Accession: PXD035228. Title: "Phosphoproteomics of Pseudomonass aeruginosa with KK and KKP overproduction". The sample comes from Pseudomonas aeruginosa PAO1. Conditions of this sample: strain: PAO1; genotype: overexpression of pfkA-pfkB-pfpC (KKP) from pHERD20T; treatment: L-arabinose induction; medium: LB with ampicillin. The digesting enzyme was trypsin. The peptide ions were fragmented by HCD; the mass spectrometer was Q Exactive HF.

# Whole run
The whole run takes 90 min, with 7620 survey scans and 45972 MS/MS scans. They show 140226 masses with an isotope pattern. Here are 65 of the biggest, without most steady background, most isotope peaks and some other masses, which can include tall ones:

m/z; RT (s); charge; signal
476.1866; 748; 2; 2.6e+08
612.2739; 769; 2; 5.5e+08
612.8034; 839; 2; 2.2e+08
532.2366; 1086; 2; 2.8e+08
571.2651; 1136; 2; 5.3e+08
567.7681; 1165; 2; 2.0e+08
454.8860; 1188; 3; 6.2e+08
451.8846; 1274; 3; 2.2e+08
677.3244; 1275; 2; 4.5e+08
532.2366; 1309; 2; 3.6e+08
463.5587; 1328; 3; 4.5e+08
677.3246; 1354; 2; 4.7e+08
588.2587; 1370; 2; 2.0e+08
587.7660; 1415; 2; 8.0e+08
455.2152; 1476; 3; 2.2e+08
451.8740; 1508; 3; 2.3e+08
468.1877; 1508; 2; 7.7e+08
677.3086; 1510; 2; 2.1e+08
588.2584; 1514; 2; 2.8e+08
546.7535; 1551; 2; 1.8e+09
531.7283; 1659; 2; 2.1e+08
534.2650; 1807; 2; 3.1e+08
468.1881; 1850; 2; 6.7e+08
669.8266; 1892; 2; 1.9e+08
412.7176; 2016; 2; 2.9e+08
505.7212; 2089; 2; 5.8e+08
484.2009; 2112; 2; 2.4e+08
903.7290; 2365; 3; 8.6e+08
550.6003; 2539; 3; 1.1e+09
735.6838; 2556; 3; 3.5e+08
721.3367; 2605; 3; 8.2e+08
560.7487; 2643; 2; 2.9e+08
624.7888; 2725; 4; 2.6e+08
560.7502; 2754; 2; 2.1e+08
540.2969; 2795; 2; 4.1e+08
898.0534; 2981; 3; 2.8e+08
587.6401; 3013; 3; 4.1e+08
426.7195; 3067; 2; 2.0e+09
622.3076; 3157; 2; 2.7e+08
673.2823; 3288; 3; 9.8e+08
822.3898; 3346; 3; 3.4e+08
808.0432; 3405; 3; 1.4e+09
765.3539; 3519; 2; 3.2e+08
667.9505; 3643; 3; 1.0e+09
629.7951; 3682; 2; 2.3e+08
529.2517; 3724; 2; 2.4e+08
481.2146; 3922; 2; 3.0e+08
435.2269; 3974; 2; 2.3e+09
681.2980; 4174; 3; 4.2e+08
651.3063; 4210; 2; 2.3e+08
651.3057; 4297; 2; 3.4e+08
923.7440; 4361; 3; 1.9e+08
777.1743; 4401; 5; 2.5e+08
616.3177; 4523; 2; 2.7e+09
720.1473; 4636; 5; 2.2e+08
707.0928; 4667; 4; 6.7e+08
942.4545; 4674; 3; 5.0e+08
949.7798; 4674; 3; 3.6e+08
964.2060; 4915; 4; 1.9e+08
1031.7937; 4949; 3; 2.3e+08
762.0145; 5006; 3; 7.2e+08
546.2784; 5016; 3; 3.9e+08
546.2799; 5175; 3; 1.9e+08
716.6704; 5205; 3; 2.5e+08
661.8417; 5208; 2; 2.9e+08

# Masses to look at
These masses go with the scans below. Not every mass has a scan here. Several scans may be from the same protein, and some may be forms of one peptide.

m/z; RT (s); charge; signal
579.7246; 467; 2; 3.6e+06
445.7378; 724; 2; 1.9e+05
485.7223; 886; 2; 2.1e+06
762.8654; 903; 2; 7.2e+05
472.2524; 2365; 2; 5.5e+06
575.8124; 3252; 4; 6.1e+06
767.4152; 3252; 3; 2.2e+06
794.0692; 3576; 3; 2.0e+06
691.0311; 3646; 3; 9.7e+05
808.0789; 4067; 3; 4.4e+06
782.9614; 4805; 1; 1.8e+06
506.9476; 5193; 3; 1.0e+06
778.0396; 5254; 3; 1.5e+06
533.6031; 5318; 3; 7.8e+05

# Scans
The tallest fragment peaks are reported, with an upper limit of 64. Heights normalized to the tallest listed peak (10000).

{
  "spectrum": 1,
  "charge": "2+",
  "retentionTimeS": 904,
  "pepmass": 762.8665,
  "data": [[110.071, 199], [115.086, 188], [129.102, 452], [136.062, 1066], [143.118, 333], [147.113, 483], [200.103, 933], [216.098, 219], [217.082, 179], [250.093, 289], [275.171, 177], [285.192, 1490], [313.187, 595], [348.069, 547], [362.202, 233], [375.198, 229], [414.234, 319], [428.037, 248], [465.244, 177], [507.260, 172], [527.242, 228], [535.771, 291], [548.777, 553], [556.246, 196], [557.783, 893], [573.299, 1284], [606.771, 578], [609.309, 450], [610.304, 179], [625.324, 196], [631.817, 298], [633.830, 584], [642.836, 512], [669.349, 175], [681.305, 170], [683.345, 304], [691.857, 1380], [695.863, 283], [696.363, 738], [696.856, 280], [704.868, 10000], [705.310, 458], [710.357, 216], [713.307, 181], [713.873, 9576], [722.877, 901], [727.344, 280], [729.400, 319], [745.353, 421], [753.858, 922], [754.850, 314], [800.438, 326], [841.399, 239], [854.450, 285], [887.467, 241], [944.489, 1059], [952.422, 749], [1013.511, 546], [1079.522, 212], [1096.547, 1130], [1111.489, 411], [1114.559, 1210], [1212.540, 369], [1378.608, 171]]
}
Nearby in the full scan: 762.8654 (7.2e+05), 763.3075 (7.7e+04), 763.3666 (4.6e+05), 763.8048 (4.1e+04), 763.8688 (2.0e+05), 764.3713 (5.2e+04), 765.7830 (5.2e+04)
Ions assigned: 147.113 = y1 +K | 275.171 = y2 +Q | 362.202 = y3 +S | 573.299 = y5 +PN | 729.400 = y6 +R | 800.438 = y7 +A | 887.467 = y8 +S | 944.489 = y9 +G | 1111.489 = y10 +S[+79.9663] | 556.246 = y10²⁺ | 1212.540 = y11 +T | 606.771 = y11²⁺ | 727.344 = y14²⁺ +AGI | 200.103 = b3 +AAG | 313.187 = b4 +I | 414.234 = b5 +T | 952.422 = b10 | 1378.608 = b14 | 129.102 = y1-H2O | 1013.511 = y10-H3PO4 | 507.260 = y10-H3PO4²⁺ | 1114.559 = y11-H3PO4 | 557.783 = y11-H3PO4²⁺ | 642.836 = y13-H3PO4²⁺ | 854.450 = b10-H3PO4 | 115.086 = a2 | 285.192 = a4 | 713.873 = p-H3PO4²⁺ | 753.858 = p-H2O²⁺ | 216.098 = internal SQ
Call: AAGITS[+79.9663]GSARPNSQK (very strong)

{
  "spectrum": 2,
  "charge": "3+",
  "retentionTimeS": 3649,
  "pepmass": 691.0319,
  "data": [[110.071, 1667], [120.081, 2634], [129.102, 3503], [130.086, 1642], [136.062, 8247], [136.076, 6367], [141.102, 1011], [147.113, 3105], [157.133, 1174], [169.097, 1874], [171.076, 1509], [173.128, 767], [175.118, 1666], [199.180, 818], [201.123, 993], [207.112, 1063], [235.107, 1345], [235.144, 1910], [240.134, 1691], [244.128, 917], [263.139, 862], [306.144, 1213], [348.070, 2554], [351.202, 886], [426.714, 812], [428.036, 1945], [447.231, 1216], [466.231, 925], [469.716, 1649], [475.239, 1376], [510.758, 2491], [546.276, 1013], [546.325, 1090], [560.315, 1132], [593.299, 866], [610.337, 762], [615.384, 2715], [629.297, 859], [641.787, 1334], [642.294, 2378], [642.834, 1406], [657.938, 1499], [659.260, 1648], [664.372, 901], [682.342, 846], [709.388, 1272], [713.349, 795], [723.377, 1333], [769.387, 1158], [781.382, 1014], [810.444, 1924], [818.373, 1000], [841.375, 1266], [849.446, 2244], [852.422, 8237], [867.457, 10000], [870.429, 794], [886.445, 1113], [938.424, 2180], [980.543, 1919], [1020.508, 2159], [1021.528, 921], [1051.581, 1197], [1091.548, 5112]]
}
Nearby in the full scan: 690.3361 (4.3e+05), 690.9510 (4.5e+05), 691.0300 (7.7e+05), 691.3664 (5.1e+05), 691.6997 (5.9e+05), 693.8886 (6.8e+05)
Ions assigned: 147.113 = y1 +K | 546.325 = y5 | 709.388 = y6 +Y | 810.444 = y7 +T | 867.457 = y8 +G | 980.543 = y9 +I | 1051.581 = y10 +A | 610.337 = y12²⁺ +PA | 201.123 = b2 +TV | 781.382 = b7 | 852.422 = b8 +A | 426.714 = b8²⁺ | 475.239 = b9²⁺ +P | 1020.508 = b10 +A | 510.758 = b10²⁺ | 1091.548 = b11 +A | 546.276 = b11²⁺ | 129.102 = y1-H2O | 130.086 = y1-NH3 | 849.446 = y8-H2O | 870.429 = y17-H2O²⁺ | 466.231 = b9-H2O²⁺ | 173.128 = a2 | 141.102 = internal AP-CO | 169.097 = internal AP | 240.134 = internal APA | 110.071 = imm. H | 136.076 = imm. Y
Call: TVIHTDNAPAAIGTYSQAIK (very strong)

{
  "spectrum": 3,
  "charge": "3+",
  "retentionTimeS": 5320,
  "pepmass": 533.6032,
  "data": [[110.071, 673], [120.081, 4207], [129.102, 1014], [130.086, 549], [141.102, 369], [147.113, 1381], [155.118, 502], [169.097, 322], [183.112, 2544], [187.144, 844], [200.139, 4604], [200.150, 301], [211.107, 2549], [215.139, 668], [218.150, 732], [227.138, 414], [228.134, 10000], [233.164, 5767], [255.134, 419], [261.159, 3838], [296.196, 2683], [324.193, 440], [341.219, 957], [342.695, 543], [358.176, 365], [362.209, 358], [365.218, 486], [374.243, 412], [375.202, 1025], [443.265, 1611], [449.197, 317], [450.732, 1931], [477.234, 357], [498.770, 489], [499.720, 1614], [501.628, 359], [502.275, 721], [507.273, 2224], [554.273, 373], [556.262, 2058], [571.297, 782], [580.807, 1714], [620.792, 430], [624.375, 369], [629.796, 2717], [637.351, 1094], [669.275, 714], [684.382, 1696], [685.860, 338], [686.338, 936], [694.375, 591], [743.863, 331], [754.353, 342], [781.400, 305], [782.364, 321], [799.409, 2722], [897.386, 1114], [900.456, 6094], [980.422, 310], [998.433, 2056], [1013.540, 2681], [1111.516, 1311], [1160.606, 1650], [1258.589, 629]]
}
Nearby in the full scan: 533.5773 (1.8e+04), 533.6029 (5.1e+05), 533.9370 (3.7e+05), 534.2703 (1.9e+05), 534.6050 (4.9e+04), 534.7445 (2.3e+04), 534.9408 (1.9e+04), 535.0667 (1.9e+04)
Ions assigned: 147.113 = y1 +K | 218.150 = y2 +A | 365.218 = y3 +F | 183.112 = y3²⁺ | 502.275 = y4 +H | 669.275 = y5 +S[+79.9663] | 782.364 = y6 +L | 897.386 = y7 +D | 449.197 = y7²⁺ | 998.433 = y8 +T | 499.720 = y8²⁺ | 1111.516 = y9 +L | 556.262 = y9²⁺ | 1258.589 = y10 +F | 629.796 = y10²⁺ | 686.338 = y11²⁺ +I | 228.134 = b2 +LN | 341.219 = b3 +I | 129.102 = y1-H2O | 130.086 = y1-NH3 | 571.297 = y5-H3PO4 | 684.382 = y6-H3PO4 | 342.695 = y6-H3PO4²⁺ | 799.409 = y7-H3PO4 | 900.456 = y8-H3PO4 | 980.422 = y8-H2O | 450.732 = y8-H3PO4²⁺ | 1013.540 = y9-H3PO4 | 507.273 = y9-H3PO4²⁺ | 1160.606 = y10-H3PO4 | 580.807 = y10-H3PO4²⁺ | 620.792 = y10-H2O²⁺ | 637.351 = y11-H3PO4²⁺ | 694.375 = y12-H3PO4²⁺ | 211.107 = b2-NH3 | 324.193 = b3-NH3 | 200.139 = a2 | 187.144 = internal LT-CO | 215.139 = internal LT | 233.164 = internal IF-CO | 261.159 = internal IF | 362.209 = internal FLT | 374.243 = internal IFL | 375.202 = internal NIF | 477.234 = internal FLTD | 110.071 = imm. H | 120.081 = imm. F
Call: LNIFLTDLS[+79.9663]HFAK (very strong)

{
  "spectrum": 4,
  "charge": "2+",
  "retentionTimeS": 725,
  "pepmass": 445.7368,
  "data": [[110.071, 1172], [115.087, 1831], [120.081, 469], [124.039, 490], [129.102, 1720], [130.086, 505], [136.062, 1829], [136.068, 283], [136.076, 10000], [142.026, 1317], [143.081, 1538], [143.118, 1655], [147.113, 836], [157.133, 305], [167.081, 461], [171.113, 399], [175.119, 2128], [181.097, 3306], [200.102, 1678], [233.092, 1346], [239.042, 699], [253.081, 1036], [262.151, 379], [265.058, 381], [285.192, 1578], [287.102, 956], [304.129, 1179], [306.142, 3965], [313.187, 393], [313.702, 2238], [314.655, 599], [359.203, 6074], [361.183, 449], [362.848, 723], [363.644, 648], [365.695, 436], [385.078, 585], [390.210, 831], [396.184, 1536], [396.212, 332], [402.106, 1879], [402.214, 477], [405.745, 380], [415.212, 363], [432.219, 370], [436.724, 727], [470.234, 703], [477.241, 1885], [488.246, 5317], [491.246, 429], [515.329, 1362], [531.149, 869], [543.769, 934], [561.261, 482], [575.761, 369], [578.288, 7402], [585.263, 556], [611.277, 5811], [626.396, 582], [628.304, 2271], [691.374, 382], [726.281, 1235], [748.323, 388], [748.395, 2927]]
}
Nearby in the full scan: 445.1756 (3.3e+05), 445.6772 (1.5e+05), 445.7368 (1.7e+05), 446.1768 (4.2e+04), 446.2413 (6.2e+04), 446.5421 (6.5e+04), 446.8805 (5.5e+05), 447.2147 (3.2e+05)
Against scan 1, this peptide measures about 634.26 Da lighter. The peaks in common include scan 1's b3 and b4. Shifted by that mass: scan 1's y10 to 477.241 (y5 here), y11 to 578.288 (y6 here).
Ions assigned: 175.119 = y1 +R | 390.210 = y4 +GSA | 477.241 = y5 +S | 578.288 = y6 +T | 691.374 = y7 +I | 748.395 = y8 +G | 143.081 = b2 +AA | 200.102 = b3 +G | 313.187 = b4 +I | 561.261 = y6-NH3 | 365.695 = y8-H2O²⁺ | 115.087 = a2 | 285.192 = a4
Call: AAGITSGSAR (very strong)

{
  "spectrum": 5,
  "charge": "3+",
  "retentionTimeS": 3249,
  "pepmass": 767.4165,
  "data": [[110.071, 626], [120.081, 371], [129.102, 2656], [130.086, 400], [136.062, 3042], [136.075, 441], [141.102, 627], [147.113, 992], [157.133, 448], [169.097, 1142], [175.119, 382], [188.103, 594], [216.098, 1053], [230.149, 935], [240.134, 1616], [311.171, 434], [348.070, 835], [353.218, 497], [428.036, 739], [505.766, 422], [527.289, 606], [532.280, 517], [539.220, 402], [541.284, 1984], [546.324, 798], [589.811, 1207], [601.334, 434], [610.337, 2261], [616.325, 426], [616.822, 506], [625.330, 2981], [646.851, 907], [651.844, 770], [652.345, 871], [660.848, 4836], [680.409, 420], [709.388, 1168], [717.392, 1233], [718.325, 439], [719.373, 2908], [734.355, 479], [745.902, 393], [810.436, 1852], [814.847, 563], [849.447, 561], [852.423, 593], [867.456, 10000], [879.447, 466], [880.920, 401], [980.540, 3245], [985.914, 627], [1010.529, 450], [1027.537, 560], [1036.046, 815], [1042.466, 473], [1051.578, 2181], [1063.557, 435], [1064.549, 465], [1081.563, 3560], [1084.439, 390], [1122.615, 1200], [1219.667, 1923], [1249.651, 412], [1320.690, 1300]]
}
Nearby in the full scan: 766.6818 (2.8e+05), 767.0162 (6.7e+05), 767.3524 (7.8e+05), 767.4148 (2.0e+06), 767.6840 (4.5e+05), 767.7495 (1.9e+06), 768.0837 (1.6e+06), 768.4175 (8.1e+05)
Relative to scan 2, the neutral mass is about 229.15 Da heavier. Shared peaks include scan 2's y1, y5, y6, y7, y8, y9, y10 and y12²⁺. Moved by the same mass, divided by the ion's charge: that scan's b7 to 1010.529 (b9 here), b8 to 1081.563 (b10 here), b8²⁺ to 541.284 (b10²⁺ here), b9²⁺ to 589.811 (b11²⁺ here), b10 to 1249.651 (b12 here).
Ions assigned: 147.113 = y1 +K | 546.324 = y5 | 709.388 = y6 +Y | 810.436 = y7 +T | 867.456 = y8 +G | 980.540 = y9 +I | 1051.578 = y10 +A | 1122.615 = y11 +A | 1219.667 = y12 +P | 610.337 = y12²⁺ | 879.447 = y17²⁺ | 1036.046 = y20²⁺ +TVI | 230.149 = b2 +TK | 680.409 = b6 | 1010.529 = b9 +TDN | 505.766 = b9²⁺ | 1081.563 = b10 +A | 541.284 = b10²⁺ | 589.811 = b11²⁺ +P | 1249.651 = b12 +A | 625.330 = b12²⁺ | 1320.690 = b13 +A | 660.848 = b13²⁺ | 717.392 = b14²⁺ +I | 745.902 = b15²⁺ +G | 129.102 = y1-H2O | 130.086 = y1-NH3 | 849.447 = y8-H2O | 601.334 = y12-H2O²⁺ | 1027.537 = y20-NH3²⁺ | 1063.557 = b10-H2O | 532.280 = b10-H2O²⁺ | 616.325 = b12-H2O²⁺ | 616.822 = b12-NH3²⁺ | 651.844 = b13-H2O²⁺ | 141.102 = internal AP-CO | 169.097 = internal AP | 188.103 = internal SQ-CO | 216.098 = internal SQ | 240.134 = internal APA | 311.171 = internal APAA | 353.218 = internal PAAI | 110.071 = imm. H | 136.075 = imm. Y | 652.345 = b13-H2O²⁺+i
Call: TKTVIHTDNAPAAIGTYSQAIK (very strong)

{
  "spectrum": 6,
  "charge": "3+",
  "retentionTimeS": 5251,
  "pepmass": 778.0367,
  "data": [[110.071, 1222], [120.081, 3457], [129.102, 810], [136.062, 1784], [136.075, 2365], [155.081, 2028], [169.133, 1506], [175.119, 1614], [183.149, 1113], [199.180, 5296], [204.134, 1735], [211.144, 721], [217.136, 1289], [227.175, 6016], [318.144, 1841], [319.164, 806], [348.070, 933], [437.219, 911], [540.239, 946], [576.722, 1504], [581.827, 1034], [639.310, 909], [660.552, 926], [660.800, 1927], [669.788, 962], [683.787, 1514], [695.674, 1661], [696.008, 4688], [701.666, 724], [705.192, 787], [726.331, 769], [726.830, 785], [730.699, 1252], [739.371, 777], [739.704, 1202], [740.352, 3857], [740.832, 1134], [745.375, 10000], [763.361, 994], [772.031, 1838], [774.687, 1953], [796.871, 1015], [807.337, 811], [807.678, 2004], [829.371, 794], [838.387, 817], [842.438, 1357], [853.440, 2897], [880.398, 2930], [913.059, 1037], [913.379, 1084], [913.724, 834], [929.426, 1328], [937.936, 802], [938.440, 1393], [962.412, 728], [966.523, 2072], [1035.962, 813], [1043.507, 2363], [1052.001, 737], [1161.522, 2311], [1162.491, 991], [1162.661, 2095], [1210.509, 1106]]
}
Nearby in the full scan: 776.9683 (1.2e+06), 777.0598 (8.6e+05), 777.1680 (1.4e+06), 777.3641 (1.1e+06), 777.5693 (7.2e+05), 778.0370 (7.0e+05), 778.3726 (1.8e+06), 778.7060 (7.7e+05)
Ions assigned: 175.119 = y1 +R | 540.239 = y4 +YSD | 639.310 = y5 +V | 740.352 = y6 +T | 853.440 = y7 +I | 966.523 = y8 +I | 581.827 = y10²⁺ +PV | 136.075 = imm. Y
Call: T[+79.9663]QGQEPGLPT[+79.9663]PVIITVYSDR isolated at M+1 (strong)

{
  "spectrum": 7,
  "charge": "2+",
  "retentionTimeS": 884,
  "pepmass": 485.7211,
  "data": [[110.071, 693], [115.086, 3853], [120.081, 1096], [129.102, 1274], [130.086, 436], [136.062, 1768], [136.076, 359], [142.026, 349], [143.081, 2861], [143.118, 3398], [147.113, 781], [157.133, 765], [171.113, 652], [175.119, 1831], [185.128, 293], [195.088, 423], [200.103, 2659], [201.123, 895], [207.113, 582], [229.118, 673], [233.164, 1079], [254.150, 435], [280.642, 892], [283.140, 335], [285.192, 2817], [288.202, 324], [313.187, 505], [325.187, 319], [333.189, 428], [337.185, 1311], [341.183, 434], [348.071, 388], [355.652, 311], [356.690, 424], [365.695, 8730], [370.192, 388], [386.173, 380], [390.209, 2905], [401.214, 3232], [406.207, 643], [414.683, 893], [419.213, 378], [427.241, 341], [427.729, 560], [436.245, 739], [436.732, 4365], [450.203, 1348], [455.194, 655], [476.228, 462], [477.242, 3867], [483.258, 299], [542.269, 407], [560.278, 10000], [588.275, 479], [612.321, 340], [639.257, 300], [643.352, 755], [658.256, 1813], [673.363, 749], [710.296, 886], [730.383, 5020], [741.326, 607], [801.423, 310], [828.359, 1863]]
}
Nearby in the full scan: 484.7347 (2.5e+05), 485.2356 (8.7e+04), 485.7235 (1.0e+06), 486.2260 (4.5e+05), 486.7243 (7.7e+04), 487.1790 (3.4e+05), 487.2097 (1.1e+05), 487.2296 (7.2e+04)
Compared with scan 4, this peptide measures about 79.97 Da heavier. Shared peaks include that scan's b2, b3, b4, y1, y4 and y5. Shifted by that mass: that scan's y6 to 658.256, y8 to 828.359.
Ions assigned: 175.119 = y1 +R | 333.189 = y3 +SA | 390.209 = y4 +G | 477.242 = y5 +S | 658.256 = y6 +T[+79.9663] | 386.173 = y7²⁺ +I | 828.359 = y8 +G | 414.683 = y8²⁺ | 450.203 = y9²⁺ +A | 143.081 = b2 +AA | 200.103 = b3 +G | 313.187 = b4 +I | 560.278 = y6-H3PO4 | 280.642 = y6-H3PO4²⁺ | 673.363 = y7-H3PO4 | 337.185 = y7-H3PO4²⁺ | 730.383 = y8-H3PO4 | 365.695 = y8-H3PO4²⁺ | 801.423 = y9-H3PO4 | 401.214 = y9-H3PO4²⁺ | 483.258 = b6-H3PO4 | 115.086 = a2 | 285.192 = a4 | 436.732 = p-H3PO4²⁺ | 143.118 = internal GI-CO | 171.113 = internal GI
Call: AAGIT[+79.9663]SGSAR (very strong)

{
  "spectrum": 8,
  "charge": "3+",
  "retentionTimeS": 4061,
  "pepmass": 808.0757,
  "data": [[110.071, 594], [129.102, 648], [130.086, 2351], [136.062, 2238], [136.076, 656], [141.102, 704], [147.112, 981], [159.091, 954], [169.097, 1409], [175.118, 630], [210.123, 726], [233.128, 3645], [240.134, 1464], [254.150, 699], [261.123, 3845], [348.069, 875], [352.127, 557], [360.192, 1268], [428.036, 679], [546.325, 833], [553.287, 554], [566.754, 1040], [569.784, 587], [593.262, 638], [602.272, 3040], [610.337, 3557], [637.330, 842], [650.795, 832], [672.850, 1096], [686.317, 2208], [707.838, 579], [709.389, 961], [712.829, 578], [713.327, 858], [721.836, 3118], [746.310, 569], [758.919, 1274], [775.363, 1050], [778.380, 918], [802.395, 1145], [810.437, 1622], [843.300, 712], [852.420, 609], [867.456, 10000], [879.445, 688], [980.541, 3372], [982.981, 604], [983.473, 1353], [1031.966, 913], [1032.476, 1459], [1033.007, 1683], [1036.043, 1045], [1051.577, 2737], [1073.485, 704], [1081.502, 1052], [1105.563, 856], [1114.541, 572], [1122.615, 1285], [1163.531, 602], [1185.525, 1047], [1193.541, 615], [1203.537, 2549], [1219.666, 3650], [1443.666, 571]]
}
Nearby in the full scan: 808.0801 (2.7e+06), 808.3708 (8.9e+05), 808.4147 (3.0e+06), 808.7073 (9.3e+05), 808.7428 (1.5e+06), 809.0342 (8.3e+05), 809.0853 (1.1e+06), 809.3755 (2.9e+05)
Relative to scan 5, this peptide measures about 121.98 Da heavier. Shared peaks include scan 5's y8, y9, y10, y11, y12, y12²⁺, y17²⁺ and y20²⁺. Shifted by that mass, divided by the ion's charge: scan 5's b2 to 352.127, b9²⁺ to 566.754, b10 to 1203.537, b10²⁺ to 602.272, b11²⁺ to 650.795.
Ions assigned: 147.112 = y1 +K | 546.325 = y5 | 709.389 = y6 +Y | 810.437 = y7 +T | 867.456 = y8 +G | 980.541 = y9 +I | 1051.577 = y10 +A | 1122.615 = y11 +A | 1219.666 = y12 +P | 610.337 = y12²⁺ | 879.445 = y17²⁺ | 1036.043 = y20²⁺ +TVI | 352.127 = b2 +[+42.0106]-T[+79.9663]K | 566.754 = b9²⁺ | 1203.537 = b10 +A | 602.272 = b10²⁺ | 650.795 = b11²⁺ +P | 686.317 = b12²⁺ +A | 721.836 = b13²⁺ +A | 778.380 = b14²⁺ +I | 129.102 = y1-H2O | 130.086 = y1-NH3 | 254.150 = b2-H3PO4 | 1105.563 = b10-H3PO4 | 1185.525 = b10-H2O | 553.287 = b10-H3PO4²⁺ | 593.262 = b10-H2O²⁺ | 637.330 = b12-H3PO4²⁺ | 672.850 = b13-H3PO4²⁺ | 712.829 = b13-H2O²⁺ | 713.327 = b13-NH3²⁺ | 1073.485 = b20-NH3²⁺ | 141.102 = internal AP-CO | 169.097 = internal AP | 240.134 = internal APA | 110.071 = imm. H | 136.076 = imm. Y
Call: [+42.0106]-T[+79.9663]KTVIHTDNAPAAIGTYSQAIK (strong); else [+42.0106]-TKT[+79.9663]VIHTDNAPAAIGTYSQAIK (very weak)
The site of the modification is ambiguous.

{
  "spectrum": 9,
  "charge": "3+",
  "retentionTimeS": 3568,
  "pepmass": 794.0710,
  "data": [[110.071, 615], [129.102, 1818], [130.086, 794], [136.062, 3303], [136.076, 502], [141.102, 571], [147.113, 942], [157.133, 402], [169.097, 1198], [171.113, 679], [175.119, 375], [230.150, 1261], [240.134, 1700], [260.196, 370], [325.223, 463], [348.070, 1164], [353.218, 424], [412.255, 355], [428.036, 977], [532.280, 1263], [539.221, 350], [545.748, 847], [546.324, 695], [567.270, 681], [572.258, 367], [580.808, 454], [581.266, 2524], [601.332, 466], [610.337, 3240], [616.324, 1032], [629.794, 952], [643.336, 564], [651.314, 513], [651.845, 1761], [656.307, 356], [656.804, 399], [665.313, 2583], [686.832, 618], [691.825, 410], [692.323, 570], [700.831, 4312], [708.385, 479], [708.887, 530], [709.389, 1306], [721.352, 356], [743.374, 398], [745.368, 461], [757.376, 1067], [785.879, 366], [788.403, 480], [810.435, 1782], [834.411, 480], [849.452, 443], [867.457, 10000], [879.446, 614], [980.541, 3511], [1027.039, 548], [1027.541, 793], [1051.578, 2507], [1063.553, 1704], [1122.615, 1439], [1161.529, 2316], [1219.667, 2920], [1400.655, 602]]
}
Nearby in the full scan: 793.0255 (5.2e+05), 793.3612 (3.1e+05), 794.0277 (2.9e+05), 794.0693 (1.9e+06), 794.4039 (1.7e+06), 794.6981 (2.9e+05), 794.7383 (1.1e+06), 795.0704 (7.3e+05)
Relative to scan 8, this peptide measures about 42.01 Da lighter. Recurring here: that scan's y7, y8, y9, y10, y11, y12, y12²⁺ and y17²⁺. Moved by the same mass, divided by the ion's charge: scan 8's b9²⁺ to 545.748, b10 to 1161.529, b10²⁺ to 581.266, b11²⁺ to 629.794, b12²⁺ to 665.313.
Ions assigned: 147.113 = y1 +K | 260.196 = y2 +I | 546.324 = y5 +SQA | 709.389 = y6 +Y | 810.435 = y7 +T | 867.457 = y8 +G | 980.541 = y9 +I | 1051.578 = y10 +A | 1122.615 = y11 +A | 1219.667 = y12 +P | 610.337 = y12²⁺ | 879.446 = y17²⁺ | 230.150 = b2 +TK | 545.748 = b9²⁺ | 1161.529 = b10 +A | 581.266 = b10²⁺ | 629.794 = b11²⁺ +P | 665.313 = b12²⁺ +A | 1400.655 = b13 +A | 700.831 = b13²⁺ | 757.376 = b14²⁺ +I | 785.879 = b15²⁺ +G | 129.102 = y1-H2O | 130.086 = y1-NH3 | 849.452 = y8-H2O | 601.332 = y12-H2O²⁺ | 1027.039 = y20-H3PO4²⁺ | 412.255 = b4-H3PO4 | 1063.553 = b10-H3PO4 | 532.280 = b10-H3PO4²⁺ | 572.258 = b10-H2O²⁺ | 580.808 = b11-H3PO4²⁺ | 616.324 = b12-H3PO4²⁺ | 656.307 = b12-H2O²⁺ | 656.804 = b12-NH3²⁺ | 651.845 = b13-H3PO4²⁺ | 691.825 = b13-H2O²⁺ | 692.323 = b13-NH3²⁺ | 708.385 = b14-H3PO4²⁺ | 141.102 = internal AP-CO | 169.097 = internal AP | 171.113 = internal IG | 240.134 = internal APA | 353.218 = internal PAAI | 110.071 = imm. H | 136.076 = imm. Y | 708.887 = b14-H3PO4²⁺+i | 1027.541 = y20-H3PO4²⁺+i
Call: TKT[+79.9663]VIHTDNAPAAIGTYSQAIK (strong); else TKTVIHT[+79.9663]DNAPAAIGTYSQAIK (very weak)
The site of the modification is ambiguous.

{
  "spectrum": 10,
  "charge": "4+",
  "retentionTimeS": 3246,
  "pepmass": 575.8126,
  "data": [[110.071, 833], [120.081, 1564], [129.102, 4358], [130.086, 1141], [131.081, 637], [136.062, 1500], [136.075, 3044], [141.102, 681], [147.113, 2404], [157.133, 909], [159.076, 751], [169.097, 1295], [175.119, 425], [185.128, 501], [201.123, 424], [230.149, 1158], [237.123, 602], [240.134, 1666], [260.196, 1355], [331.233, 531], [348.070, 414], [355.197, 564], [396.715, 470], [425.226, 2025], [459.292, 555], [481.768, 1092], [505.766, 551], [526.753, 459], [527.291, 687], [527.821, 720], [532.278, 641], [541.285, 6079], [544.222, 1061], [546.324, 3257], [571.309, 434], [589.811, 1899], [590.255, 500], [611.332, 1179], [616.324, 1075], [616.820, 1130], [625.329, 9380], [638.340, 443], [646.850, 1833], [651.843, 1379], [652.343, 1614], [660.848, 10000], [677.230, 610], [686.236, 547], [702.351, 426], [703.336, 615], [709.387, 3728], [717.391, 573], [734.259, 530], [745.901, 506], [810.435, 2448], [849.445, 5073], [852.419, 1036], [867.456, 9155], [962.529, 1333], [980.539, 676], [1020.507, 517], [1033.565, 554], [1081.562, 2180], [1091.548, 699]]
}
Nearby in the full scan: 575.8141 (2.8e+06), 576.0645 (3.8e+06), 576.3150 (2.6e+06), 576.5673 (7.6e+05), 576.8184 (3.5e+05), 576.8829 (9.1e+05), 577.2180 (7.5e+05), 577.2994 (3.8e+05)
The same neutral mass as scan 5, at another charge and at about the same time. The peaks in common include scan 5's b14²⁺, b15²⁺, y1, y5, y6, y7, y8 and y9.
Ions assigned: 147.113 = y1 +K | 260.196 = y2 +I | 331.233 = y3 +A | 459.292 = y4 +Q | 546.324 = y5 +S | 709.387 = y6 +Y | 355.197 = y6²⁺ | 810.435 = y7 +T | 867.456 = y8 +G | 980.539 = y9 +I | 230.149 = b2 +TK | 505.766 = b9²⁺ | 1081.562 = b10 +A | 541.285 = b10²⁺ | 589.811 = b11²⁺ +P | 625.329 = b12²⁺ +A | 660.848 = b13²⁺ +A | 717.391 = b14²⁺ +I | 745.901 = b15²⁺ +G | 129.102 = y1-H2O | 130.086 = y1-NH3 | 396.715 = y7-H2O²⁺ | 849.445 = y8-H2O | 425.226 = y8-H2O²⁺ | 962.529 = y9-H2O | 481.768 = y9-H2O²⁺ | 1033.565 = y10-H2O | 532.278 = b10-H2O²⁺ | 616.324 = b12-H2O²⁺ | 616.820 = b12-NH3²⁺ | 651.843 = b13-H2O²⁺ | 571.309 = p-H2O⁴⁺ | 131.081 = internal GT-CO | 141.102 = internal AP-CO | 157.133 = internal AI-CO | 159.076 = internal GT | 169.097 = internal AP | 185.128 = internal AI | 201.123 = internal TV | 240.134 = internal APA | 110.071 = imm. H | 136.075 = imm. Y | 652.343 = b13-H2O²⁺+i
Call: TKTVIHTDNAPAAIGTYSQAIK (very strong)

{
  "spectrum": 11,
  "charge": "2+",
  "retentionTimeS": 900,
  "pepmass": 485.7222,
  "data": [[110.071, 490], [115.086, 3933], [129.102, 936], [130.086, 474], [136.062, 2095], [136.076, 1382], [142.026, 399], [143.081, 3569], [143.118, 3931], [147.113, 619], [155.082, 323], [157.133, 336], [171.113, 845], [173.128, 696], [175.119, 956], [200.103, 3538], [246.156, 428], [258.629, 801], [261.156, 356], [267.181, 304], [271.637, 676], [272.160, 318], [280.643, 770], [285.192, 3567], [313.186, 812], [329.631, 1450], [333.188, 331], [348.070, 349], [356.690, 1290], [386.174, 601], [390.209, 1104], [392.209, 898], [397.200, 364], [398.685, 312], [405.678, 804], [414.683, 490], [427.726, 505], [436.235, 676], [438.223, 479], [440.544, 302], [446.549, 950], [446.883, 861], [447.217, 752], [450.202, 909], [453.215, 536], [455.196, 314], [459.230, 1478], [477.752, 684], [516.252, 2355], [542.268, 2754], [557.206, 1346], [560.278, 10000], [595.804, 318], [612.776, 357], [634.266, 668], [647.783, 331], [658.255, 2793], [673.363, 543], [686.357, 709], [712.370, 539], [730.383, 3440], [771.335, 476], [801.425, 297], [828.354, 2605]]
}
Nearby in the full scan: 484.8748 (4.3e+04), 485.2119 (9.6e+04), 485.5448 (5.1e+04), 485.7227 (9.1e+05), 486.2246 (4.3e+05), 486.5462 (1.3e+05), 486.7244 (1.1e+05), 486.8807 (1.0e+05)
Same precursor as scan 7 and at about the same time. A modification may sit on another residue here, which would move the fragments between the two sites. Recurring here: that scan's y1, y3, y4, y6, y7²⁺, y8, y8²⁺ and y9²⁺.
Ions assigned: 175.119 = y1 +R | 246.156 = y2 +A | 333.188 = y3 +S | 390.209 = y4 +G | 557.206 = y5 +S[+79.9663] | 658.255 = y6 +T | 329.631 = y6²⁺ | 771.335 = y7 +I | 386.174 = y7²⁺ | 828.354 = y8 +G | 414.683 = y8²⁺ | 450.202 = y9²⁺ +A | 143.081 = b2 +AA | 200.103 = b3 +G | 313.186 = b4 +I | 459.230 = y5-H3PO4 | 560.278 = y6-H3PO4 | 280.643 = y6-H3PO4²⁺ | 673.363 = y7-H3PO4 | 730.383 = y8-H3PO4 | 405.678 = y8-H2O²⁺ | 801.425 = y9-H3PO4 | 115.086 = a2 | 285.192 = a4 | 143.118 = internal GI-CO | 171.113 = internal GI | 272.160 = internal GIT
Call: AAGITS[+79.9663]GSAR (very strong)

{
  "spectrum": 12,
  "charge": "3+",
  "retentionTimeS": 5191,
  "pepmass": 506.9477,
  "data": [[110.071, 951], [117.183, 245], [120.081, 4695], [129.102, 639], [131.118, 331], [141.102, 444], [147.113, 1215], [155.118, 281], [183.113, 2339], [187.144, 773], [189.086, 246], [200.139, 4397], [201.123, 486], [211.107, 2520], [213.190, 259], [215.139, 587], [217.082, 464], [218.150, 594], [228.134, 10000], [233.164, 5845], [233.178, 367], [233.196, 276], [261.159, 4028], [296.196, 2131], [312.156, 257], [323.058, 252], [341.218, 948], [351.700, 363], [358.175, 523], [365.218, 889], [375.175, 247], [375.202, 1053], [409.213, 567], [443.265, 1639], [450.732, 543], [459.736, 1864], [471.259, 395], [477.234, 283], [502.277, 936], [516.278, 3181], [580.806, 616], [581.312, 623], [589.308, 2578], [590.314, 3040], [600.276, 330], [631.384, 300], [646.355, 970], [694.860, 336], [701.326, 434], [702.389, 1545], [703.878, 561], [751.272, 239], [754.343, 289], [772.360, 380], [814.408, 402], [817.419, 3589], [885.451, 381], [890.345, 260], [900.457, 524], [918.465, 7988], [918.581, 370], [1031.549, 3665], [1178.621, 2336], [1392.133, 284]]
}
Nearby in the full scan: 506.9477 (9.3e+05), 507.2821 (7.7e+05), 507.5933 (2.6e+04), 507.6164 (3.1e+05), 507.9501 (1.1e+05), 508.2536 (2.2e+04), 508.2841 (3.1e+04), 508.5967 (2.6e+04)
Compared with scan 3, this peptide measures about 79.97 Da lighter. Recurring here: that scan's b2, b3, y1, y2, y3, y3²⁺ and y4. Moved by the same mass, divided by the ion's charge: scan 3's y5 to 589.308, y6 to 702.389, y7 to 817.419, y7²⁺ to 409.213, y8 to 918.465.
Ions assigned: 147.113 = y1 +K | 218.150 = y2 +A | 365.218 = y3 +F | 183.113 = y3²⁺ | 502.277 = y4 +H | 589.308 = y5 +S | 702.389 = y6 +L | 351.700 = y6²⁺ | 817.419 = y7 +D | 409.213 = y7²⁺ | 918.465 = y8 +T | 459.736 = y8²⁺ | 1031.549 = y9 +L | 516.278 = y9²⁺ | 1178.621 = y10 +F | 646.355 = y11²⁺ +I | 228.134 = b2 +LN | 341.218 = b3 +I | 129.102 = y1-H2O | 201.123 = y2-NH3 | 900.457 = y8-H2O | 450.732 = y8-H2O²⁺ | 580.806 = y10-H2O²⁺ | 694.860 = y12-NH3²⁺ | 211.107 = b2-NH3 | 471.259 = b4-NH3 | 200.139 = a2 | 187.144 = internal LT-CO | 189.086 = internal TD-CO | 215.139 = internal LT | 217.082 = internal TD | 233.164 = internal IF-CO | 261.159 = internal IF | 375.202 = internal NIF | 477.234 = internal FLTD | 110.071 = imm. H | 120.081 = imm. F | 581.312 = y10-H2O²⁺+i
Call: LNIFLTDLSHFAK (very strong)

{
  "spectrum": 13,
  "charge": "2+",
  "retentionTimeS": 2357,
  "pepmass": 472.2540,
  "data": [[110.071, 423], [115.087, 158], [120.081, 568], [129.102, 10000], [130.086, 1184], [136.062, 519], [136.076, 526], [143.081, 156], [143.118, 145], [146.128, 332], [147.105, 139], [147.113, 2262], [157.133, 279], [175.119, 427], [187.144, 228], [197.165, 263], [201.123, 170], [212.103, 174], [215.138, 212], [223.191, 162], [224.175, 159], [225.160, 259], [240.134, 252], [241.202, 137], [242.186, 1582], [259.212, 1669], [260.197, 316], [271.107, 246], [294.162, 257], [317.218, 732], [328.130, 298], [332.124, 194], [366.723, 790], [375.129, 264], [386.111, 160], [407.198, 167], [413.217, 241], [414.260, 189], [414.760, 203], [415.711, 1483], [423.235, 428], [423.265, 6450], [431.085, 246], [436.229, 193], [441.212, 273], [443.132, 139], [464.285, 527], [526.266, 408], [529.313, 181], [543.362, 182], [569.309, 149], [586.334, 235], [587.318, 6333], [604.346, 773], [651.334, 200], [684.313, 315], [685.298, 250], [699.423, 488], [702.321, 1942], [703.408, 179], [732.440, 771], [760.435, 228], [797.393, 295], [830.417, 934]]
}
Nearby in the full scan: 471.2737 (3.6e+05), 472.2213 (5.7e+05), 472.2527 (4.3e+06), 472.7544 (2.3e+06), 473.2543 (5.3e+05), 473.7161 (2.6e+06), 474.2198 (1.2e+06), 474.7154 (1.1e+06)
Ions assigned: no assignments
Call: none found

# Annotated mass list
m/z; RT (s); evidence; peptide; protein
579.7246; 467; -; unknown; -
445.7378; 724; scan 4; AAGITSGSAR; rplK
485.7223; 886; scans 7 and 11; AAGITS[+79.9663]GSAR; rplK
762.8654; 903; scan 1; AAGITS[+79.9663]GSARPNSQK; rplK
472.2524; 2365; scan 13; unknown; -
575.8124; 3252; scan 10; TKTVIHTDNAPAAIGTYSQAIK; RidA family protein (Q9HTL9)
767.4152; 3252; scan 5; TKTVIHTDNAPAAIGTYSQAIK; RidA family protein (Q9HTL9)
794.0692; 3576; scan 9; TKT[+79.9663]VIHTDNAPAAIGTYSQAIK (site uncertain); RidA family protein (Q9HTL9)
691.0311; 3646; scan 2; TVIHTDNAPAAIGTYSQAIK; RidA family protein (Q9HTL9)
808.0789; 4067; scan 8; [+42.0106]-T[+79.9663]KTVIHTDNAPAAIGTYSQAIK (site uncertain); RidA family protein (Q9HTL9)
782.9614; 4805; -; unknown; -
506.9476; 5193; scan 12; LNIFLTDLSHFAK; RidA family protein (Q9HTL9)
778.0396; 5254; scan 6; T[+79.9663]QGQEPGLPT[+79.9663]PVIITVYSDR isolated at M+1; rplK
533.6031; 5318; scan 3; LNIFLTDLS[+79.9663]HFAK; RidA family protein (Q9HTL9)

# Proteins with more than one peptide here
- Scans 1, 4, 6, 7 and 11: 3 peptides of Large ribosomal subunit protein uL11 (rplK, Q9HWC5). These scans cover residues 46-65 and 83-97 of its 143 residues.
- Scans 2, 3, 5, 8, 9, 10 and 12: 3 peptides of RidA family protein (PA5339, Q9HTL9). These scans cover residues 2-23 and 75-87 of its 126 residues.